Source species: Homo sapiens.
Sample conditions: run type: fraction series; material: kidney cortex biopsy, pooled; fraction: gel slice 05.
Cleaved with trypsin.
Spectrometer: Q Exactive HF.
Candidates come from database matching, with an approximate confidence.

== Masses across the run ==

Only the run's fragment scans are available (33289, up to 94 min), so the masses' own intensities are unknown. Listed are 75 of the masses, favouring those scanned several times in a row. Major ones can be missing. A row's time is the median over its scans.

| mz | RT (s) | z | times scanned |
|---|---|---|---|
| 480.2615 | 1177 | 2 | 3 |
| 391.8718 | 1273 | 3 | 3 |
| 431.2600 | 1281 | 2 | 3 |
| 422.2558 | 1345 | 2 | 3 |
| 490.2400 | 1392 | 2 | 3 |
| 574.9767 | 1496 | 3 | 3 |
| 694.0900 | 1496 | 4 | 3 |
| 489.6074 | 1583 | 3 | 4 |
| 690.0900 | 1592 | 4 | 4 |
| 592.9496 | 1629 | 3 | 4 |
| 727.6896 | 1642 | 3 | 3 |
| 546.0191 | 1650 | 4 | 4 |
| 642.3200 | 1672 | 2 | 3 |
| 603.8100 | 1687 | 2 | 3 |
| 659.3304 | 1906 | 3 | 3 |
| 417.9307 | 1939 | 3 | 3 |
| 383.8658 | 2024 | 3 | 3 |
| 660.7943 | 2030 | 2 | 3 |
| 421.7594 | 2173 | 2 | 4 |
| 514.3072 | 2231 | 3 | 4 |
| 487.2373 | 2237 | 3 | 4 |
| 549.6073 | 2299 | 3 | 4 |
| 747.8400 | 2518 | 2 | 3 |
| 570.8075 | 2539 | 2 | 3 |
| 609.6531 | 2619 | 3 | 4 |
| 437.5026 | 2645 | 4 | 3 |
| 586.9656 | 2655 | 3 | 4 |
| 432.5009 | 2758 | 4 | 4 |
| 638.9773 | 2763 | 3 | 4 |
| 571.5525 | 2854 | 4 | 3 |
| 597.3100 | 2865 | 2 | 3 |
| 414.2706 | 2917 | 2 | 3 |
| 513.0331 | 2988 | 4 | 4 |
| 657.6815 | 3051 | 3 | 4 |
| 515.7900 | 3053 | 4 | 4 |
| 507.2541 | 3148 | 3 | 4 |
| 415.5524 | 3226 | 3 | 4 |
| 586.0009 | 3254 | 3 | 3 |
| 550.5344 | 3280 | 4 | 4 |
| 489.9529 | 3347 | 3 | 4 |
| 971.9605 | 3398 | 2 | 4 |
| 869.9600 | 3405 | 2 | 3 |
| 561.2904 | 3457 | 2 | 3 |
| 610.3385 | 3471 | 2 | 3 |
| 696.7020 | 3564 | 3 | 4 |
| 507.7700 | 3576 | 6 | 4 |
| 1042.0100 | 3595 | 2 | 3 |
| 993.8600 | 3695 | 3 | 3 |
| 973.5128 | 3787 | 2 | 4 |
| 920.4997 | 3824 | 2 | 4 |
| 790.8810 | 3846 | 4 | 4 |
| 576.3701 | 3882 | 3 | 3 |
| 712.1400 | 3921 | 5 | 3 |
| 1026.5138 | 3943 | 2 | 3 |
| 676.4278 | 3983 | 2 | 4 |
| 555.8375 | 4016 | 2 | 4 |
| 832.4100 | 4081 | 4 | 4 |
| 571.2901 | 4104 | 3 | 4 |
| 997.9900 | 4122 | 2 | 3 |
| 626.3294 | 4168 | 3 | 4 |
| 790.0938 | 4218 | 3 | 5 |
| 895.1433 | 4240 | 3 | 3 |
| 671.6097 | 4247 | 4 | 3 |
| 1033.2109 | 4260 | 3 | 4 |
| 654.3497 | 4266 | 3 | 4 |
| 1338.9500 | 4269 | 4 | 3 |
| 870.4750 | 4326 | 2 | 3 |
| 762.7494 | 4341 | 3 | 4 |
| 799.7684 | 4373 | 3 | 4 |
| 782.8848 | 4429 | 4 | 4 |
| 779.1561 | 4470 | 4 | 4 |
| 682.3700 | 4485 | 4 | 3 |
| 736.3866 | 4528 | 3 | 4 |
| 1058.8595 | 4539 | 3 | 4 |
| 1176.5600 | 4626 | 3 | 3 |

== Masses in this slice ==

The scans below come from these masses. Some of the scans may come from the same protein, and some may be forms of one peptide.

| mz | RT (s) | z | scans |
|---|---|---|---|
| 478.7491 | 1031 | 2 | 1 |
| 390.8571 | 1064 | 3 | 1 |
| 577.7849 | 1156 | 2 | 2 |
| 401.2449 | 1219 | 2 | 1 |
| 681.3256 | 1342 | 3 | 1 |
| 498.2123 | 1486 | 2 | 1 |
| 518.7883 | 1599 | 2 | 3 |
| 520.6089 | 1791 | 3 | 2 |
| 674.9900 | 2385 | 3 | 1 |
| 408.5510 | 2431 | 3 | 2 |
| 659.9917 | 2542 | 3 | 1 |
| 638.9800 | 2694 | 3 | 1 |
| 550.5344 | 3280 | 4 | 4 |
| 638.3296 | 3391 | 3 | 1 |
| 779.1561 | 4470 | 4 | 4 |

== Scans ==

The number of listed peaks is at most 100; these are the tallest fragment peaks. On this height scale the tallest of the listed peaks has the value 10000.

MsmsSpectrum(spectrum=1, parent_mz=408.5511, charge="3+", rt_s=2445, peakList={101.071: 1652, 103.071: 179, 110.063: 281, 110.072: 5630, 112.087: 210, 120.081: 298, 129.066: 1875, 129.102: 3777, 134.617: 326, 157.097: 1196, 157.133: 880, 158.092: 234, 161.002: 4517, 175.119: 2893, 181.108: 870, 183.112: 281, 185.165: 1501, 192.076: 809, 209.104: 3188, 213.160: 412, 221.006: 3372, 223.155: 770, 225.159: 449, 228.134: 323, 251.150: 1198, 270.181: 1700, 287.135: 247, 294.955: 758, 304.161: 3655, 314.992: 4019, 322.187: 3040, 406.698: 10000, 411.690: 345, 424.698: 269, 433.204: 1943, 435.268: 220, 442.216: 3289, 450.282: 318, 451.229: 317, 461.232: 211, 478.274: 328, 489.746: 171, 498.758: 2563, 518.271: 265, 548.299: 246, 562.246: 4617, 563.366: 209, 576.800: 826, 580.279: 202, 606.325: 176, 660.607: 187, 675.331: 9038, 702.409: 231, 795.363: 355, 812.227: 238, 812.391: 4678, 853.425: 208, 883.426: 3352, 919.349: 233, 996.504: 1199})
Ion assignments: 175.119 -> y1 +R | 304.161 -> y2 +E | 433.204 -> y3 +E | 562.246 -> y4 +E | 675.331 -> y5 +L | 812.391 -> y6 +H | 406.698 -> y6^2+ | 883.426 -> y7 +A | 442.216 -> y7^2+ | 996.504 -> y8 +L | 498.758 -> y8^2+ | 576.800 -> y10^2+ +GV | 129.066 -> b2 +AG | 228.134 -> b3 +V | 158.092 -> y1-17 | 287.135 -> y2-17 | 795.363 -> y6-17 | 101.071 -> a2 | 129.102 -> int GV-28 | 157.097 -> int GV | 181.108 -> int AH-28 | 185.165 -> int VL-28 | 209.104 -> int AH | 213.160 -> int VL | 223.155 -> int HL-28 | 251.150 -> int HL | 270.181 -> int GVL | 322.187 -> int LAH | 435.268 -> int LAHL | 451.229 -> int AHLE | 110.072 -> imm. H | 112.087 -> imm. R-17
Hits:
1. AGVLAHLEEER [99%]
Source protein: Myosin-9 (MYH9, P35579) (or a close relative)

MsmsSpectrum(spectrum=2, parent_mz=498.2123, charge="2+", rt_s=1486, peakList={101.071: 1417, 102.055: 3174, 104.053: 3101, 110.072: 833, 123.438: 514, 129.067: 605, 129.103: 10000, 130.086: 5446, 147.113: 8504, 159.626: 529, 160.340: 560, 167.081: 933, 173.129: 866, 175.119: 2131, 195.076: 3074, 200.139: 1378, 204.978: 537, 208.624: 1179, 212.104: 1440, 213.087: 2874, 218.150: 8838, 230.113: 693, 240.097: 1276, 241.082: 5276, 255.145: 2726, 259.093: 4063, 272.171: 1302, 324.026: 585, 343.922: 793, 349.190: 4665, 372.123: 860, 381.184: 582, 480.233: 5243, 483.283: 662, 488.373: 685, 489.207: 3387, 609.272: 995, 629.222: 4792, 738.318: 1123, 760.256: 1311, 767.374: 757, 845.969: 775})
Ion assignments: 147.113 -> y1 +K | 218.150 -> y2 +A | 349.190 -> y3 +M | 480.233 -> y4 +M | 609.272 -> y5 +E | 738.318 -> y6 +E | 129.103 -> y1-18 | 130.086 -> y1-17 | 200.139 -> y2-18 | 240.097 -> b2-18 | 241.082 -> b2-17 | 629.222 -> b5-18 | 760.256 -> b6-18 | 101.071 -> a1 | 230.113 -> a2 | 489.207 -> precursor-18^2+ | 259.093 -> int EE | 102.055 -> imm. E | 104.053 -> imm. M
Hits:
1. QEEEMMAK [99%]
Source protein: Myosin-9 (MYH9, P35579)

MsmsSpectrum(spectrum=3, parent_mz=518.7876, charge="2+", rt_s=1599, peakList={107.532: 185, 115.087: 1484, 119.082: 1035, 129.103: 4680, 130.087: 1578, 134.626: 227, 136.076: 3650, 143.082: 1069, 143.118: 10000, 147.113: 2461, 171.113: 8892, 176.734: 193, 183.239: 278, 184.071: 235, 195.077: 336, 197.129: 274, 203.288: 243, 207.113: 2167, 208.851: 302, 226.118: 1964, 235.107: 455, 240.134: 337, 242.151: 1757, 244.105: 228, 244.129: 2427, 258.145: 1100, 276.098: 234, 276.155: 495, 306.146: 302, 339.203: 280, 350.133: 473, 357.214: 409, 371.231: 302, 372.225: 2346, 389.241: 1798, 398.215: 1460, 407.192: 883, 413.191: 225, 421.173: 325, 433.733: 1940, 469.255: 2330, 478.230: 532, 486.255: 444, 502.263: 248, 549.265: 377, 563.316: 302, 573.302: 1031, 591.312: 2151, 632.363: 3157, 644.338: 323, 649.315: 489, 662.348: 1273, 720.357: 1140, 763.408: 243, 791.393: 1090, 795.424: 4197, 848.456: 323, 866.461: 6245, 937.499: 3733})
Ion assignments: 147.113 -> y1 +K | 276.155 -> y2 +E | 389.241 -> y3 +L | 632.363 -> y5 +DK | 795.424 -> y6 +Y | 398.215 -> y6^2+ | 866.461 -> y7 +A | 433.733 -> y7^2+ | 937.499 -> y8 +A | 469.255 -> y8^2+ | 171.113 -> b2 +VA | 242.151 -> b3 +A | 129.103 -> y1-18 | 130.087 -> y1-17 | 258.145 -> y2-18 | 371.231 -> y3-18 | 848.456 -> y7-18 | 143.118 -> a2 | 115.087 -> int AA-28 | 143.082 -> int AA | 207.113 -> int AY-28 | 235.107 -> int AY | 244.129 -> int DK | 306.146 -> int AAY | 350.133 -> int AYD | 357.214 -> int DKL | 407.192 -> int YDK | 421.173 -> int AAYD | 478.230 -> int AYDK | 486.255 -> int DKLE | 136.076 -> imm. Y
Hits:
1. VAAYDKLEK [99%]
Source protein: Myosin-9 (MYH9, P35579)

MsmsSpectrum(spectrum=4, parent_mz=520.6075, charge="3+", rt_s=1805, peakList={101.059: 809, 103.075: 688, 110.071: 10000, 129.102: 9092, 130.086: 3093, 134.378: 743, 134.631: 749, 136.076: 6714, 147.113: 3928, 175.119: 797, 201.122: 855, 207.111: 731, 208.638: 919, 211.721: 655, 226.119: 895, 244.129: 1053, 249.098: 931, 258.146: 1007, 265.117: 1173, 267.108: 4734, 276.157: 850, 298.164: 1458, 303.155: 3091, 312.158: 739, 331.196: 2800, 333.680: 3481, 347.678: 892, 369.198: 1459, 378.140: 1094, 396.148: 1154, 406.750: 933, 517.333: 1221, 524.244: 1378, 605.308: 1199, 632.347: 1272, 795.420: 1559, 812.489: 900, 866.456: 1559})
Compared with scan 3, this peptide measures about 523.24 Da heavier. Recurring here: scan 3's y1, y2, y6 and y7.
Ion assignments: 147.113 -> y1 +K | 276.157 -> y2 +E | 517.333 -> y4 +KL | 795.420 -> y6 +YD | 866.456 -> y7 +A | 267.108 -> b2 +HE | 396.148 -> b3 +E | 524.244 -> b4 +K | 312.158 -> b5^2+ +V | 347.678 -> b6^2+ +A | 129.102 -> y1-18 | 130.086 -> y1-17 | 258.146 -> y2-18 | 249.098 -> b2-18 | 378.140 -> b3-18 | 605.308 -> b5-18 | 303.155 -> b5-18^2+ | 244.129 -> int DK | 110.071 -> imm. H | 136.076 -> imm. Y
Hits:
1. HEEKVAAYDKLEK [99%]
Source protein: Myosin-9 (MYH9, P35579)

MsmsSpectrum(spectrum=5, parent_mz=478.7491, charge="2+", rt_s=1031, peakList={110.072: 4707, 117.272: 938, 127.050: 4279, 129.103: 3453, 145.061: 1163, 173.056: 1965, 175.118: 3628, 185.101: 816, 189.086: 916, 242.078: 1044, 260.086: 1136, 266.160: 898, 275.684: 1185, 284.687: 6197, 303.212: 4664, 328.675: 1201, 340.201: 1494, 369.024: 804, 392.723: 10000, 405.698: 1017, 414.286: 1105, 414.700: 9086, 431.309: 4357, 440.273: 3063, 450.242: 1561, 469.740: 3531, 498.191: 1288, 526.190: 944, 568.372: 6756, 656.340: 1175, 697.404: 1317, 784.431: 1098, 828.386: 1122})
Ion assignments: 303.212 -> y2 +RK | 431.309 -> y3 +K | 568.372 -> y4 +H | 284.687 -> y4^2+ | 697.404 -> y5 +E | 784.431 -> y6 +S | 392.723 -> y6^2+ | 450.242 -> y7^2+ +D | 173.056 -> b2 +GD | 260.086 -> b3 +S | 526.190 -> b5 +EH | 405.698 -> b7^2+ +KR | 129.103 -> y1-18 | 414.286 -> y3-17 | 340.201 -> y5-18^2+ | 242.078 -> b3-18 | 145.061 -> a2 | 498.191 -> a5 | 469.740 -> precursor-18^2+ | 266.160 -> int HK | 110.072 -> imm. H
Hits:
1. GDSEHKRK [99%]
Source protein: Myosin-9 (MYH9, P35579)

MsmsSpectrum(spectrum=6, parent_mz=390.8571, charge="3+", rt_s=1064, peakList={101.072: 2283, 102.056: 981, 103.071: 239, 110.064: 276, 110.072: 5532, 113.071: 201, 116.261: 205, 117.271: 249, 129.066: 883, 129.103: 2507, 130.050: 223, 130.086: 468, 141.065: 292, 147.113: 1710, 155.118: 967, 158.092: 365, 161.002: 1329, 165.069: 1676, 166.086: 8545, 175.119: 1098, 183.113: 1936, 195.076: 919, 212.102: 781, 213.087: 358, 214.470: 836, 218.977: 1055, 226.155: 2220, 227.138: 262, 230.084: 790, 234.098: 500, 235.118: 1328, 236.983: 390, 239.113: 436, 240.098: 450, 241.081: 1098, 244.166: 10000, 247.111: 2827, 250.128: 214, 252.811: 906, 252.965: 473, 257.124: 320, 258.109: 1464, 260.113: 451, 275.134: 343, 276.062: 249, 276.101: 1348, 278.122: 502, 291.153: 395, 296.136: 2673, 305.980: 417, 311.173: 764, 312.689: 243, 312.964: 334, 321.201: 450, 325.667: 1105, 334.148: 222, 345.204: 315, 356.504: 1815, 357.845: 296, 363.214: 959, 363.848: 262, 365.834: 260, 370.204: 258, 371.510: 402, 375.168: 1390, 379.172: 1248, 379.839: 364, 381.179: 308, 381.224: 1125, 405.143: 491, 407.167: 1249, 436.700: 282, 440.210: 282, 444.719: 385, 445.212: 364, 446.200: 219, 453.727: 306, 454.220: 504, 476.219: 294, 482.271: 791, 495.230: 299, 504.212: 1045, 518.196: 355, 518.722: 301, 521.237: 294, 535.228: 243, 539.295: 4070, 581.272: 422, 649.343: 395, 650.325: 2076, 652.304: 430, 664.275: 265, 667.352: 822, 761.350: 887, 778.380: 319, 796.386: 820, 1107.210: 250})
Ion assignments: 147.113 -> y1 +K | 244.166 -> y2 +P | 381.224 -> y3 +H | 482.271 -> y4 +T | 539.295 -> y5 +G | 667.352 -> y6 +Q | 247.111 -> b2 +VM[+15.9949] | 375.168 -> b3 +Q | 504.212 -> b4 +E | 129.103 -> y1-18 | 130.086 -> y1-17 | 226.155 -> y2-18 | 227.138 -> y2-17 | 363.214 -> y3-18 | 649.343 -> y6-18 | 650.325 -> y6-17 | 325.667 -> y6-17^2+ | 778.380 -> y7-18 | 453.727 -> y8-18^2+ | 454.220 -> y8-17^2+ | 183.113 -> b2-64 | 311.173 -> b3-64 | 476.219 -> a4 | 296.136 -> int GTH | 405.143 -> int M[+15.9949]QE | 101.072 -> imm. Q | 102.056 -> imm. E | 110.072 -> imm. H
Hits:
1. VM[+15.9949]QEQGTHPK [99%]
Source protein: Myosin-9 (MYH9, P35579)

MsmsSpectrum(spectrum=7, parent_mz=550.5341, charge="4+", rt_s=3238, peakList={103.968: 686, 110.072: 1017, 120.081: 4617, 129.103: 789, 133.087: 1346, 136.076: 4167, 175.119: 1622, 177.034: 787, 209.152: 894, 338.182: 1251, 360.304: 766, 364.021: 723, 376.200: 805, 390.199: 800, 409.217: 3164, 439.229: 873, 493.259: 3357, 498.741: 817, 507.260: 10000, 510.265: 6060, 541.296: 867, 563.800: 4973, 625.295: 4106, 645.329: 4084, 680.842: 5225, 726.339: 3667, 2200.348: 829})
Ion assignments: 175.119 -> y1 +R | 338.182 -> y2 +Y | 409.217 -> y3 +A | 510.265 -> y4 +T | 625.295 -> y5 +D | 726.339 -> y6 +T | 390.199 -> b6^2+ | 507.260 -> b8^2+ +PH | 563.800 -> b9^2+ +I | 376.200 -> b9^3+ | 645.329 -> b10^2+ +Y | 680.842 -> b11^2+ +A | 498.741 -> b8-17^2+ | 110.072 -> imm. H | 136.076 -> imm. Y
Hits:
1. KRHEMPPHIYAITDTAYR [99%]
Source protein: Myosin-9 (MYH9, P35579)

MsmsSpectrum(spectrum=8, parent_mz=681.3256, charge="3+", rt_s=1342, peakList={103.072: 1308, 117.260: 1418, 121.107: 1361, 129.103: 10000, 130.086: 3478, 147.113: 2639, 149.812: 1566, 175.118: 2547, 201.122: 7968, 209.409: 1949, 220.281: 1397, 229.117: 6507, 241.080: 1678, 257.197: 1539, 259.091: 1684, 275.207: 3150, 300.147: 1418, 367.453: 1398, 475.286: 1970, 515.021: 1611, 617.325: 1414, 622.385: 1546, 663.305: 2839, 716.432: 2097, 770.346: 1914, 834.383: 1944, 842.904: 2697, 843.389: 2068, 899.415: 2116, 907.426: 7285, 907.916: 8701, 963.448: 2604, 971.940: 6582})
Ion assignments: 147.113 -> y1 +K | 275.207 -> y2 +K | 475.286 -> y4 +AE | 716.432 -> y6 +LQ | 842.904 -> y13^2+ | 907.426 -> y14^2+ +E | 971.940 -> y15^2+ +E | 229.117 -> b2 +VE | 129.103 -> y1-18 | 130.086 -> y1-17 | 257.197 -> y2-18 | 834.383 -> y13-17^2+ | 963.448 -> y15-17^2+ | 201.122 -> a2 | 241.080 -> int EE-18 | 259.091 -> int EE
Hits:
1. VEEEEERC[+57.0215]QHLQAEKK [90%]
Source protein: Myosin-9 (MYH9, P35579)

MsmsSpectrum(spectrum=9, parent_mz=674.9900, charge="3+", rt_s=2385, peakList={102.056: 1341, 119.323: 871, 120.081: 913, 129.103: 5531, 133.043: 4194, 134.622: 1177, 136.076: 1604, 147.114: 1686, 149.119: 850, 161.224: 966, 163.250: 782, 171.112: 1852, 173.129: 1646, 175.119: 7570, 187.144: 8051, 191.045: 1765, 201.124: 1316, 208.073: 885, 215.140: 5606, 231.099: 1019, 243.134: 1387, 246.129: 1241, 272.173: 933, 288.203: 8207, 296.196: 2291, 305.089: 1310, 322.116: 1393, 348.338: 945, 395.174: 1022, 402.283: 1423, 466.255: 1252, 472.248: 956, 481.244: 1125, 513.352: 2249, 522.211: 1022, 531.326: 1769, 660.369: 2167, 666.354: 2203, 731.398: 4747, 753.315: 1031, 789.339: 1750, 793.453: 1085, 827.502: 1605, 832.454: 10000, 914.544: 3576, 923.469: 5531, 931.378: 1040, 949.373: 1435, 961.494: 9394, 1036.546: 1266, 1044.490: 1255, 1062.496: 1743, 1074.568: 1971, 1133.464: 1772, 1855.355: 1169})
Ion assignments: 175.119 -> y1 +R | 402.283 -> y3 +VK | 531.326 -> y4 +E | 660.369 -> y5 +E | 731.398 -> y6 +A | 832.454 -> y7 +T | 961.494 -> y8 +E | 481.244 -> y8^2+ | 1074.568 -> y9 +L | 171.112 -> b1 +[+42.0106]-K | 789.339 -> b7 | 395.174 -> b7^2+ | 949.373 -> b8 +C[+57.0215] | 472.248 -> y8-18^2+ | 931.378 -> b8-18 | 102.056 -> imm. E | 133.043 -> imm. C(cam)
Hits:
1. [+42.0106]-KMEDSVGC[+57.0215]LETAEEVKR [70%]
2. other [30%]
Source protein: Myosin-9 (MYH9, P35579), if the peptide is right

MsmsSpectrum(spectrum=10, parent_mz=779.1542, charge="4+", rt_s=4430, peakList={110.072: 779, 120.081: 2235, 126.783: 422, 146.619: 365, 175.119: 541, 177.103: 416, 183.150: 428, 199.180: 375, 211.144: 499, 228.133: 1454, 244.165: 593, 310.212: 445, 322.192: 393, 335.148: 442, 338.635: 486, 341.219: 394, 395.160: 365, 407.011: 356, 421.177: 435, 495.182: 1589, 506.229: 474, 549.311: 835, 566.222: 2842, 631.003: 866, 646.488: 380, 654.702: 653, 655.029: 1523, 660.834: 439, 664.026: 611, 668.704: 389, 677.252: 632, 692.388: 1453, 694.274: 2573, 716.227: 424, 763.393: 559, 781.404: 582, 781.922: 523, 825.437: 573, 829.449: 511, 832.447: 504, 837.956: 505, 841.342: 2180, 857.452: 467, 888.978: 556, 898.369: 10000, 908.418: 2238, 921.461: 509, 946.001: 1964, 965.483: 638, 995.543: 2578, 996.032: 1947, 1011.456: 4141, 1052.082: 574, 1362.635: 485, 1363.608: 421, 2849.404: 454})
Ion assignments: 175.119 -> y1 +R | 335.148 -> y2 +C[+57.0215] | 495.182 -> y3 +C[+57.0215] | 566.222 -> y4 +A | 694.274 -> y5 +Q | 841.342 -> y6 +F | 421.177 -> y6^2+ | 898.369 -> y7 +G | 1011.456 -> y8 +I | 506.229 -> y8^2+ | 228.133 -> b3 +AGV | 341.219 -> b4 +L | 549.311 -> b6 +AH | 660.834 -> b12^2+ | 837.956 -> b15^2+ +LKI | 946.001 -> b17^2+ +TD | 631.003 -> b17^3+ | 995.543 -> b18^2+ +V | 664.026 -> b18^3+ | 1052.082 -> b19^2+ +I | 677.252 -> y5-17 | 829.449 -> b15-17^2+ | 110.072 -> imm. H | 120.081 -> imm. F
Hits:
1. AGVLAHLEEERDLKITDVIIGFQAC[+57.0215]C[+57.0215]R [99%]
Source protein: Myosin-9 (MYH9, P35579)

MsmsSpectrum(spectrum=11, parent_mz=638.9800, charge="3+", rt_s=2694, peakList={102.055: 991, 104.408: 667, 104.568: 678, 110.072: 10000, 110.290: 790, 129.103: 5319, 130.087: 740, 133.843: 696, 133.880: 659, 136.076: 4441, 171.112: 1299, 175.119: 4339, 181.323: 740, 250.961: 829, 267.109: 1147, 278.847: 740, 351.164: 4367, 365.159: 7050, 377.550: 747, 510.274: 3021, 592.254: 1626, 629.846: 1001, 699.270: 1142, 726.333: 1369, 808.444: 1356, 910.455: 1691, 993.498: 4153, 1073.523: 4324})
Against scan 7, this peptide measures about 284.19 Da lighter. Shared peaks include scan 7's y1, y4 and y6. Moved by the same mass, divided by the ion's charge: that scan's b8^2+ to 365.159 (b6^2+ here).
Ion assignments: 175.119 -> y1 +R | 510.274 -> y4 +TAY | 726.333 -> y6 +TD | 910.455 -> y8 +AI | 1073.523 -> y9 +Y | 267.109 -> b2 +HE | 592.254 -> b5 +MPP | 365.159 -> b6^2+ +H | 102.055 -> imm. E | 110.072 -> imm. H | 136.076 -> imm. Y
Hits:
1. HEMPPHIYAITDTAYR [99%]
Source protein: Myosin-9 (MYH9, P35579)

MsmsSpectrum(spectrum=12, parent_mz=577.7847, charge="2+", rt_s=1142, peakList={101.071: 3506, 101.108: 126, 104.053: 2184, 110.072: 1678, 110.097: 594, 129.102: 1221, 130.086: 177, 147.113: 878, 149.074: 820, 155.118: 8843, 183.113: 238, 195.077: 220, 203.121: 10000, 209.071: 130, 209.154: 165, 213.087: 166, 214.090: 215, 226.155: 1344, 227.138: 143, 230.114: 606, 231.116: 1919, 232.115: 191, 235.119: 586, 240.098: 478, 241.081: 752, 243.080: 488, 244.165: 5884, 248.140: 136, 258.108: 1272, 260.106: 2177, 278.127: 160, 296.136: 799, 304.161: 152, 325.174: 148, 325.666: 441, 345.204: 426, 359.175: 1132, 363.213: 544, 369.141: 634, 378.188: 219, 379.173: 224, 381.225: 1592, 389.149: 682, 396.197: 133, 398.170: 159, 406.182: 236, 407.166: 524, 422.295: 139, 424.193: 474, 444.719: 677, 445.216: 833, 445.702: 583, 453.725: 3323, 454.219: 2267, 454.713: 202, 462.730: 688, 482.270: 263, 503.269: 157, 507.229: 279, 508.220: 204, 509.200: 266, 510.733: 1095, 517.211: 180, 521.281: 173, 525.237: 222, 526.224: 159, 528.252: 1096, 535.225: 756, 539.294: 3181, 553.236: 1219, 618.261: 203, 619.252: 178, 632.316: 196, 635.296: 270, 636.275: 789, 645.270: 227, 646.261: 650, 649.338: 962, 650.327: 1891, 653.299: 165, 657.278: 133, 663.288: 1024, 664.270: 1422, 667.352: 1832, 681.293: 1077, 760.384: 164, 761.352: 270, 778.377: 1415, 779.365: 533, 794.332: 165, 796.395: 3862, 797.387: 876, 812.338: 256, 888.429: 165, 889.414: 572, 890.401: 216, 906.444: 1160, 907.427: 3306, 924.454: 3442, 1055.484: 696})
Compared with scan 6, the neutral mass is about 15.99 Da lighter. Shared peaks include that scan's y1, y2, y3, y4, y5 and y6. Shifted by that mass: scan 6's b2 to 231.116, b3 to 359.175.
Ion assignments: 147.113 -> y1 +K | 244.165 -> y2 +P | 381.225 -> y3 +H | 482.270 -> y4 +T | 539.294 -> y5 +G | 667.352 -> y6 +Q | 796.395 -> y7 +E | 924.454 -> y8 +Q | 462.730 -> y8^2+ | 1055.484 -> y9 +M | 528.252 -> y9^2+ | 231.116 -> b2 +VM | 359.175 -> b3 +Q | 129.102 -> y1-18 | 130.086 -> y1-17 | 226.155 -> y2-18 | 227.138 -> y2-17 | 363.213 -> y3-18 | 521.281 -> y5-18 | 649.338 -> y6-18 | 650.327 -> y6-17 | 325.174 -> y6-18^2+ | 325.666 -> y6-17^2+ | 778.377 -> y7-18 | 779.365 -> y7-17 | 906.444 -> y8-18 | 907.427 -> y8-17 | 453.725 -> y8-18^2+ | 454.219 -> y8-17^2+ | 203.121 -> a2 | 230.114 -> int QE-28 | 235.119 -> int HP | 240.098 -> int QE-18 | 258.108 -> int QE | 260.106 -> int MQ | 278.127 -> int GTH-18 | 296.136 -> int GTH | 389.149 -> int MQE | 424.193 -> int QGTH | 517.211 -> int MQEQ | 101.071 -> imm. Q | 101.108 -> imm. K | 104.053 -> imm. M | 110.072 -> imm. H
Hits:
1. VMQEQGTHPK [99%]
Source protein: Myosin-9 (MYH9, P35579)

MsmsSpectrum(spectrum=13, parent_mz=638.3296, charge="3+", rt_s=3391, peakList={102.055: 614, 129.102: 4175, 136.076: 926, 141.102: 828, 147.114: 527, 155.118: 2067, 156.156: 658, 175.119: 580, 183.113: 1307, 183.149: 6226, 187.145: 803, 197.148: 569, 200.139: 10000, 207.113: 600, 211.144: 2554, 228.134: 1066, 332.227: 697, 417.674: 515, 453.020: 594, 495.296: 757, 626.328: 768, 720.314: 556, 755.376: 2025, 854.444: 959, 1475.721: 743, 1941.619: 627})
Ion assignments: 147.114 -> y1 +K | 332.227 -> y3 +KG | 495.296 -> y4 +Y | 626.328 -> y5 +M | 755.376 -> y6 +E | 854.444 -> y7 +V | 1475.721 -> y12 | 228.134 -> b2 +NL | 129.102 -> y1-18 | 200.139 -> a2 | 183.149 -> int LP-28 | 211.144 -> int LP | 102.055 -> imm. E | 136.076 -> imm. Y
Hits:
1. NLPIYSEEIVEMYKGK [99%]
Source protein: Myosin-9 (MYH9, P35579)

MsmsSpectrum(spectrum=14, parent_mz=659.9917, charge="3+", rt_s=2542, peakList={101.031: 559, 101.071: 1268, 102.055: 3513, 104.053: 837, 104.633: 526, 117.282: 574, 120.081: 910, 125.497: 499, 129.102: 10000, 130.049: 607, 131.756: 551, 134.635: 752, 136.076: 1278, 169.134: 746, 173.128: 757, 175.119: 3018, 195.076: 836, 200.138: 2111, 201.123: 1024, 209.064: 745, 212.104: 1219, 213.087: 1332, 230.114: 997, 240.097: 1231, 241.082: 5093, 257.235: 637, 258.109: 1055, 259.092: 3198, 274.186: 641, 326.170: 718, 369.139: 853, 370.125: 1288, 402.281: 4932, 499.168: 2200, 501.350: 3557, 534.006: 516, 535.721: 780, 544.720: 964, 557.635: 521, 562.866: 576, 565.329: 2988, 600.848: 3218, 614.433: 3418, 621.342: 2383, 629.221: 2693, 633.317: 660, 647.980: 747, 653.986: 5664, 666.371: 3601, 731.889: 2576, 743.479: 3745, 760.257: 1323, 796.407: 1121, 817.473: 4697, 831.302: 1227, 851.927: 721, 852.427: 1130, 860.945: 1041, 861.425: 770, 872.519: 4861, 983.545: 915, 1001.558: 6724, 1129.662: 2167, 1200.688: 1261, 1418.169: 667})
Ion assignments: 175.119 -> y1 +R | 274.186 -> y2 +V | 402.281 -> y3 +K | 501.350 -> y4 +V | 614.433 -> y5 +L | 743.479 -> y6 +E | 872.519 -> y7 +E | 1001.558 -> y8 +E | 1129.662 -> y9 +K | 565.329 -> y9^2+ | 1200.688 -> y10 +A | 600.848 -> y10^2+ | 666.371 -> y11^2+ +M | 731.889 -> y12^2+ +M | 796.407 -> y13^2+ +E | 860.945 -> y14^2+ +E | 258.109 -> b2 +QE | 983.545 -> y8-18 | 851.927 -> y14-18^2+ | 852.427 -> y14-17^2+ | 240.097 -> b2-18 | 241.082 -> b2-17 | 369.139 -> b3-18 | 370.125 -> b3-17 | 499.168 -> b4-17 | 629.221 -> b5-18 | 760.257 -> b6-18 | 831.302 -> b7-18 | 544.720 -> b9-18^2+ | 101.071 -> a1 | 230.114 -> a2 | 653.986 -> precursor-18^3+ | 200.138 -> int AK | 259.092 -> int EE | 102.055 -> imm. E | 104.053 -> imm. M
Hits:
1. QEEEMMAKEEELVKVR [99%]
Source protein: Myosin-9 (MYH9, P35579)

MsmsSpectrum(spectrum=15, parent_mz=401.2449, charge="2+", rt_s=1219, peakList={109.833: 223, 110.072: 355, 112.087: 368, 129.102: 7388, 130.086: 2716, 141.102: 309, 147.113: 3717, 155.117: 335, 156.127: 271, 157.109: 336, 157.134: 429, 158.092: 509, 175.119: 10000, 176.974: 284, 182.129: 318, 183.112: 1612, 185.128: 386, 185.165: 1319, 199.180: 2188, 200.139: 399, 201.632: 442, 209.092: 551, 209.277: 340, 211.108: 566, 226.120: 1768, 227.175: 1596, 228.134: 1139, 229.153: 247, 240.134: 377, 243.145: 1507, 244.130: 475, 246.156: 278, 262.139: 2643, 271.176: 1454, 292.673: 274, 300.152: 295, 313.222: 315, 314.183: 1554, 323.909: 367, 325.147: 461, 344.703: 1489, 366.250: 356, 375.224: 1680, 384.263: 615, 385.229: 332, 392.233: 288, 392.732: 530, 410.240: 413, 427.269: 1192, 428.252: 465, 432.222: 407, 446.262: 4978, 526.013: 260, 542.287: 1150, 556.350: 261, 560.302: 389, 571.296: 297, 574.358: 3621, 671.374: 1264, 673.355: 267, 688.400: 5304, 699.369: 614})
Ion assignments: 147.113 -> y1 +K | 262.139 -> y2 +D | 375.224 -> y3 +L | 446.262 -> y4 +A | 574.358 -> y5 +K | 688.400 -> y6 +N | 344.703 -> y6^2+ | 228.134 -> b2 +IN | 427.269 -> b4 +KA | 129.102 -> y1-18 | 130.086 -> y1-17 | 244.130 -> y2-18 | 428.252 -> y4-18 | 556.350 -> y5-18 | 671.374 -> y6-17 | 211.108 -> b2-17 | 410.240 -> b4-17 | 200.139 -> a2 | 392.732 -> precursor-17^2+ | 157.134 -> int AL-28 | 185.128 -> int AL | 243.145 -> int NK | 313.222 -> int KAL | 314.183 -> int NKA
Hits:
1. INKALDK [99%]
Source protein: Myosin-9 (MYH9, P35579)

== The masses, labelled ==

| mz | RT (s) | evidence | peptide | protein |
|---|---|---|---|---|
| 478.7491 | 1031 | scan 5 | GDSEHKRK | MYH9 |
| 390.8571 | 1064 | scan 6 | VM[+15.9949]QEQGTHPK | MYH9 |
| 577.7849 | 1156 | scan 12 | VMQEQGTHPK | MYH9 |
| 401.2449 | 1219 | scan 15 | INKALDK | MYH9 |
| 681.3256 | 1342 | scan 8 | VEEEEERC[+57.0215]QHLQAEKK | MYH9 |
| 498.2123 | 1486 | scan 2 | QEEEMMAK | MYH9 |
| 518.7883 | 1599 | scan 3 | VAAYDKLEK | MYH9 |
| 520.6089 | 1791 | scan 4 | HEEKVAAYDKLEK | MYH9 |
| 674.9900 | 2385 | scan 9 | [+42.0106]-KMEDSVGC[+57.0215]LETAEEVKR (uncertain) | MYH9, if the peptide is right |
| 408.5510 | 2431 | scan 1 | AGVLAHLEEER | MYH9 (or a close relative) |
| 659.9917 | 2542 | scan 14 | QEEEMMAKEEELVKVR | MYH9 |
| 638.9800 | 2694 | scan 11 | HEMPPHIYAITDTAYR | MYH9 |
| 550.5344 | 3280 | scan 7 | KRHEMPPHIYAITDTAYR | MYH9 |
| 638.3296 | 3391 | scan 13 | NLPIYSEEIVEMYKGK | MYH9 |
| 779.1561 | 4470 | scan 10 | AGVLAHLEEERDLKITDVIIGFQAC[+57.0215]C[+57.0215]R | MYH9 |

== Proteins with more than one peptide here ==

- Scans 1, 2, 3, 4, 5, 6, 7, 8, 10, 11, 12, 13, 14 and 15: 13 peptides of Myosin-9 (MYH9, P35579). These scans cover residues 126-159, 433-439, 546-555, 765-791, 843-858, 924-939, 1241-1248 and 1401-1413 of its 1960 residues. 1 of the peptides could also come from a close relative. Scan 9 may belong here too.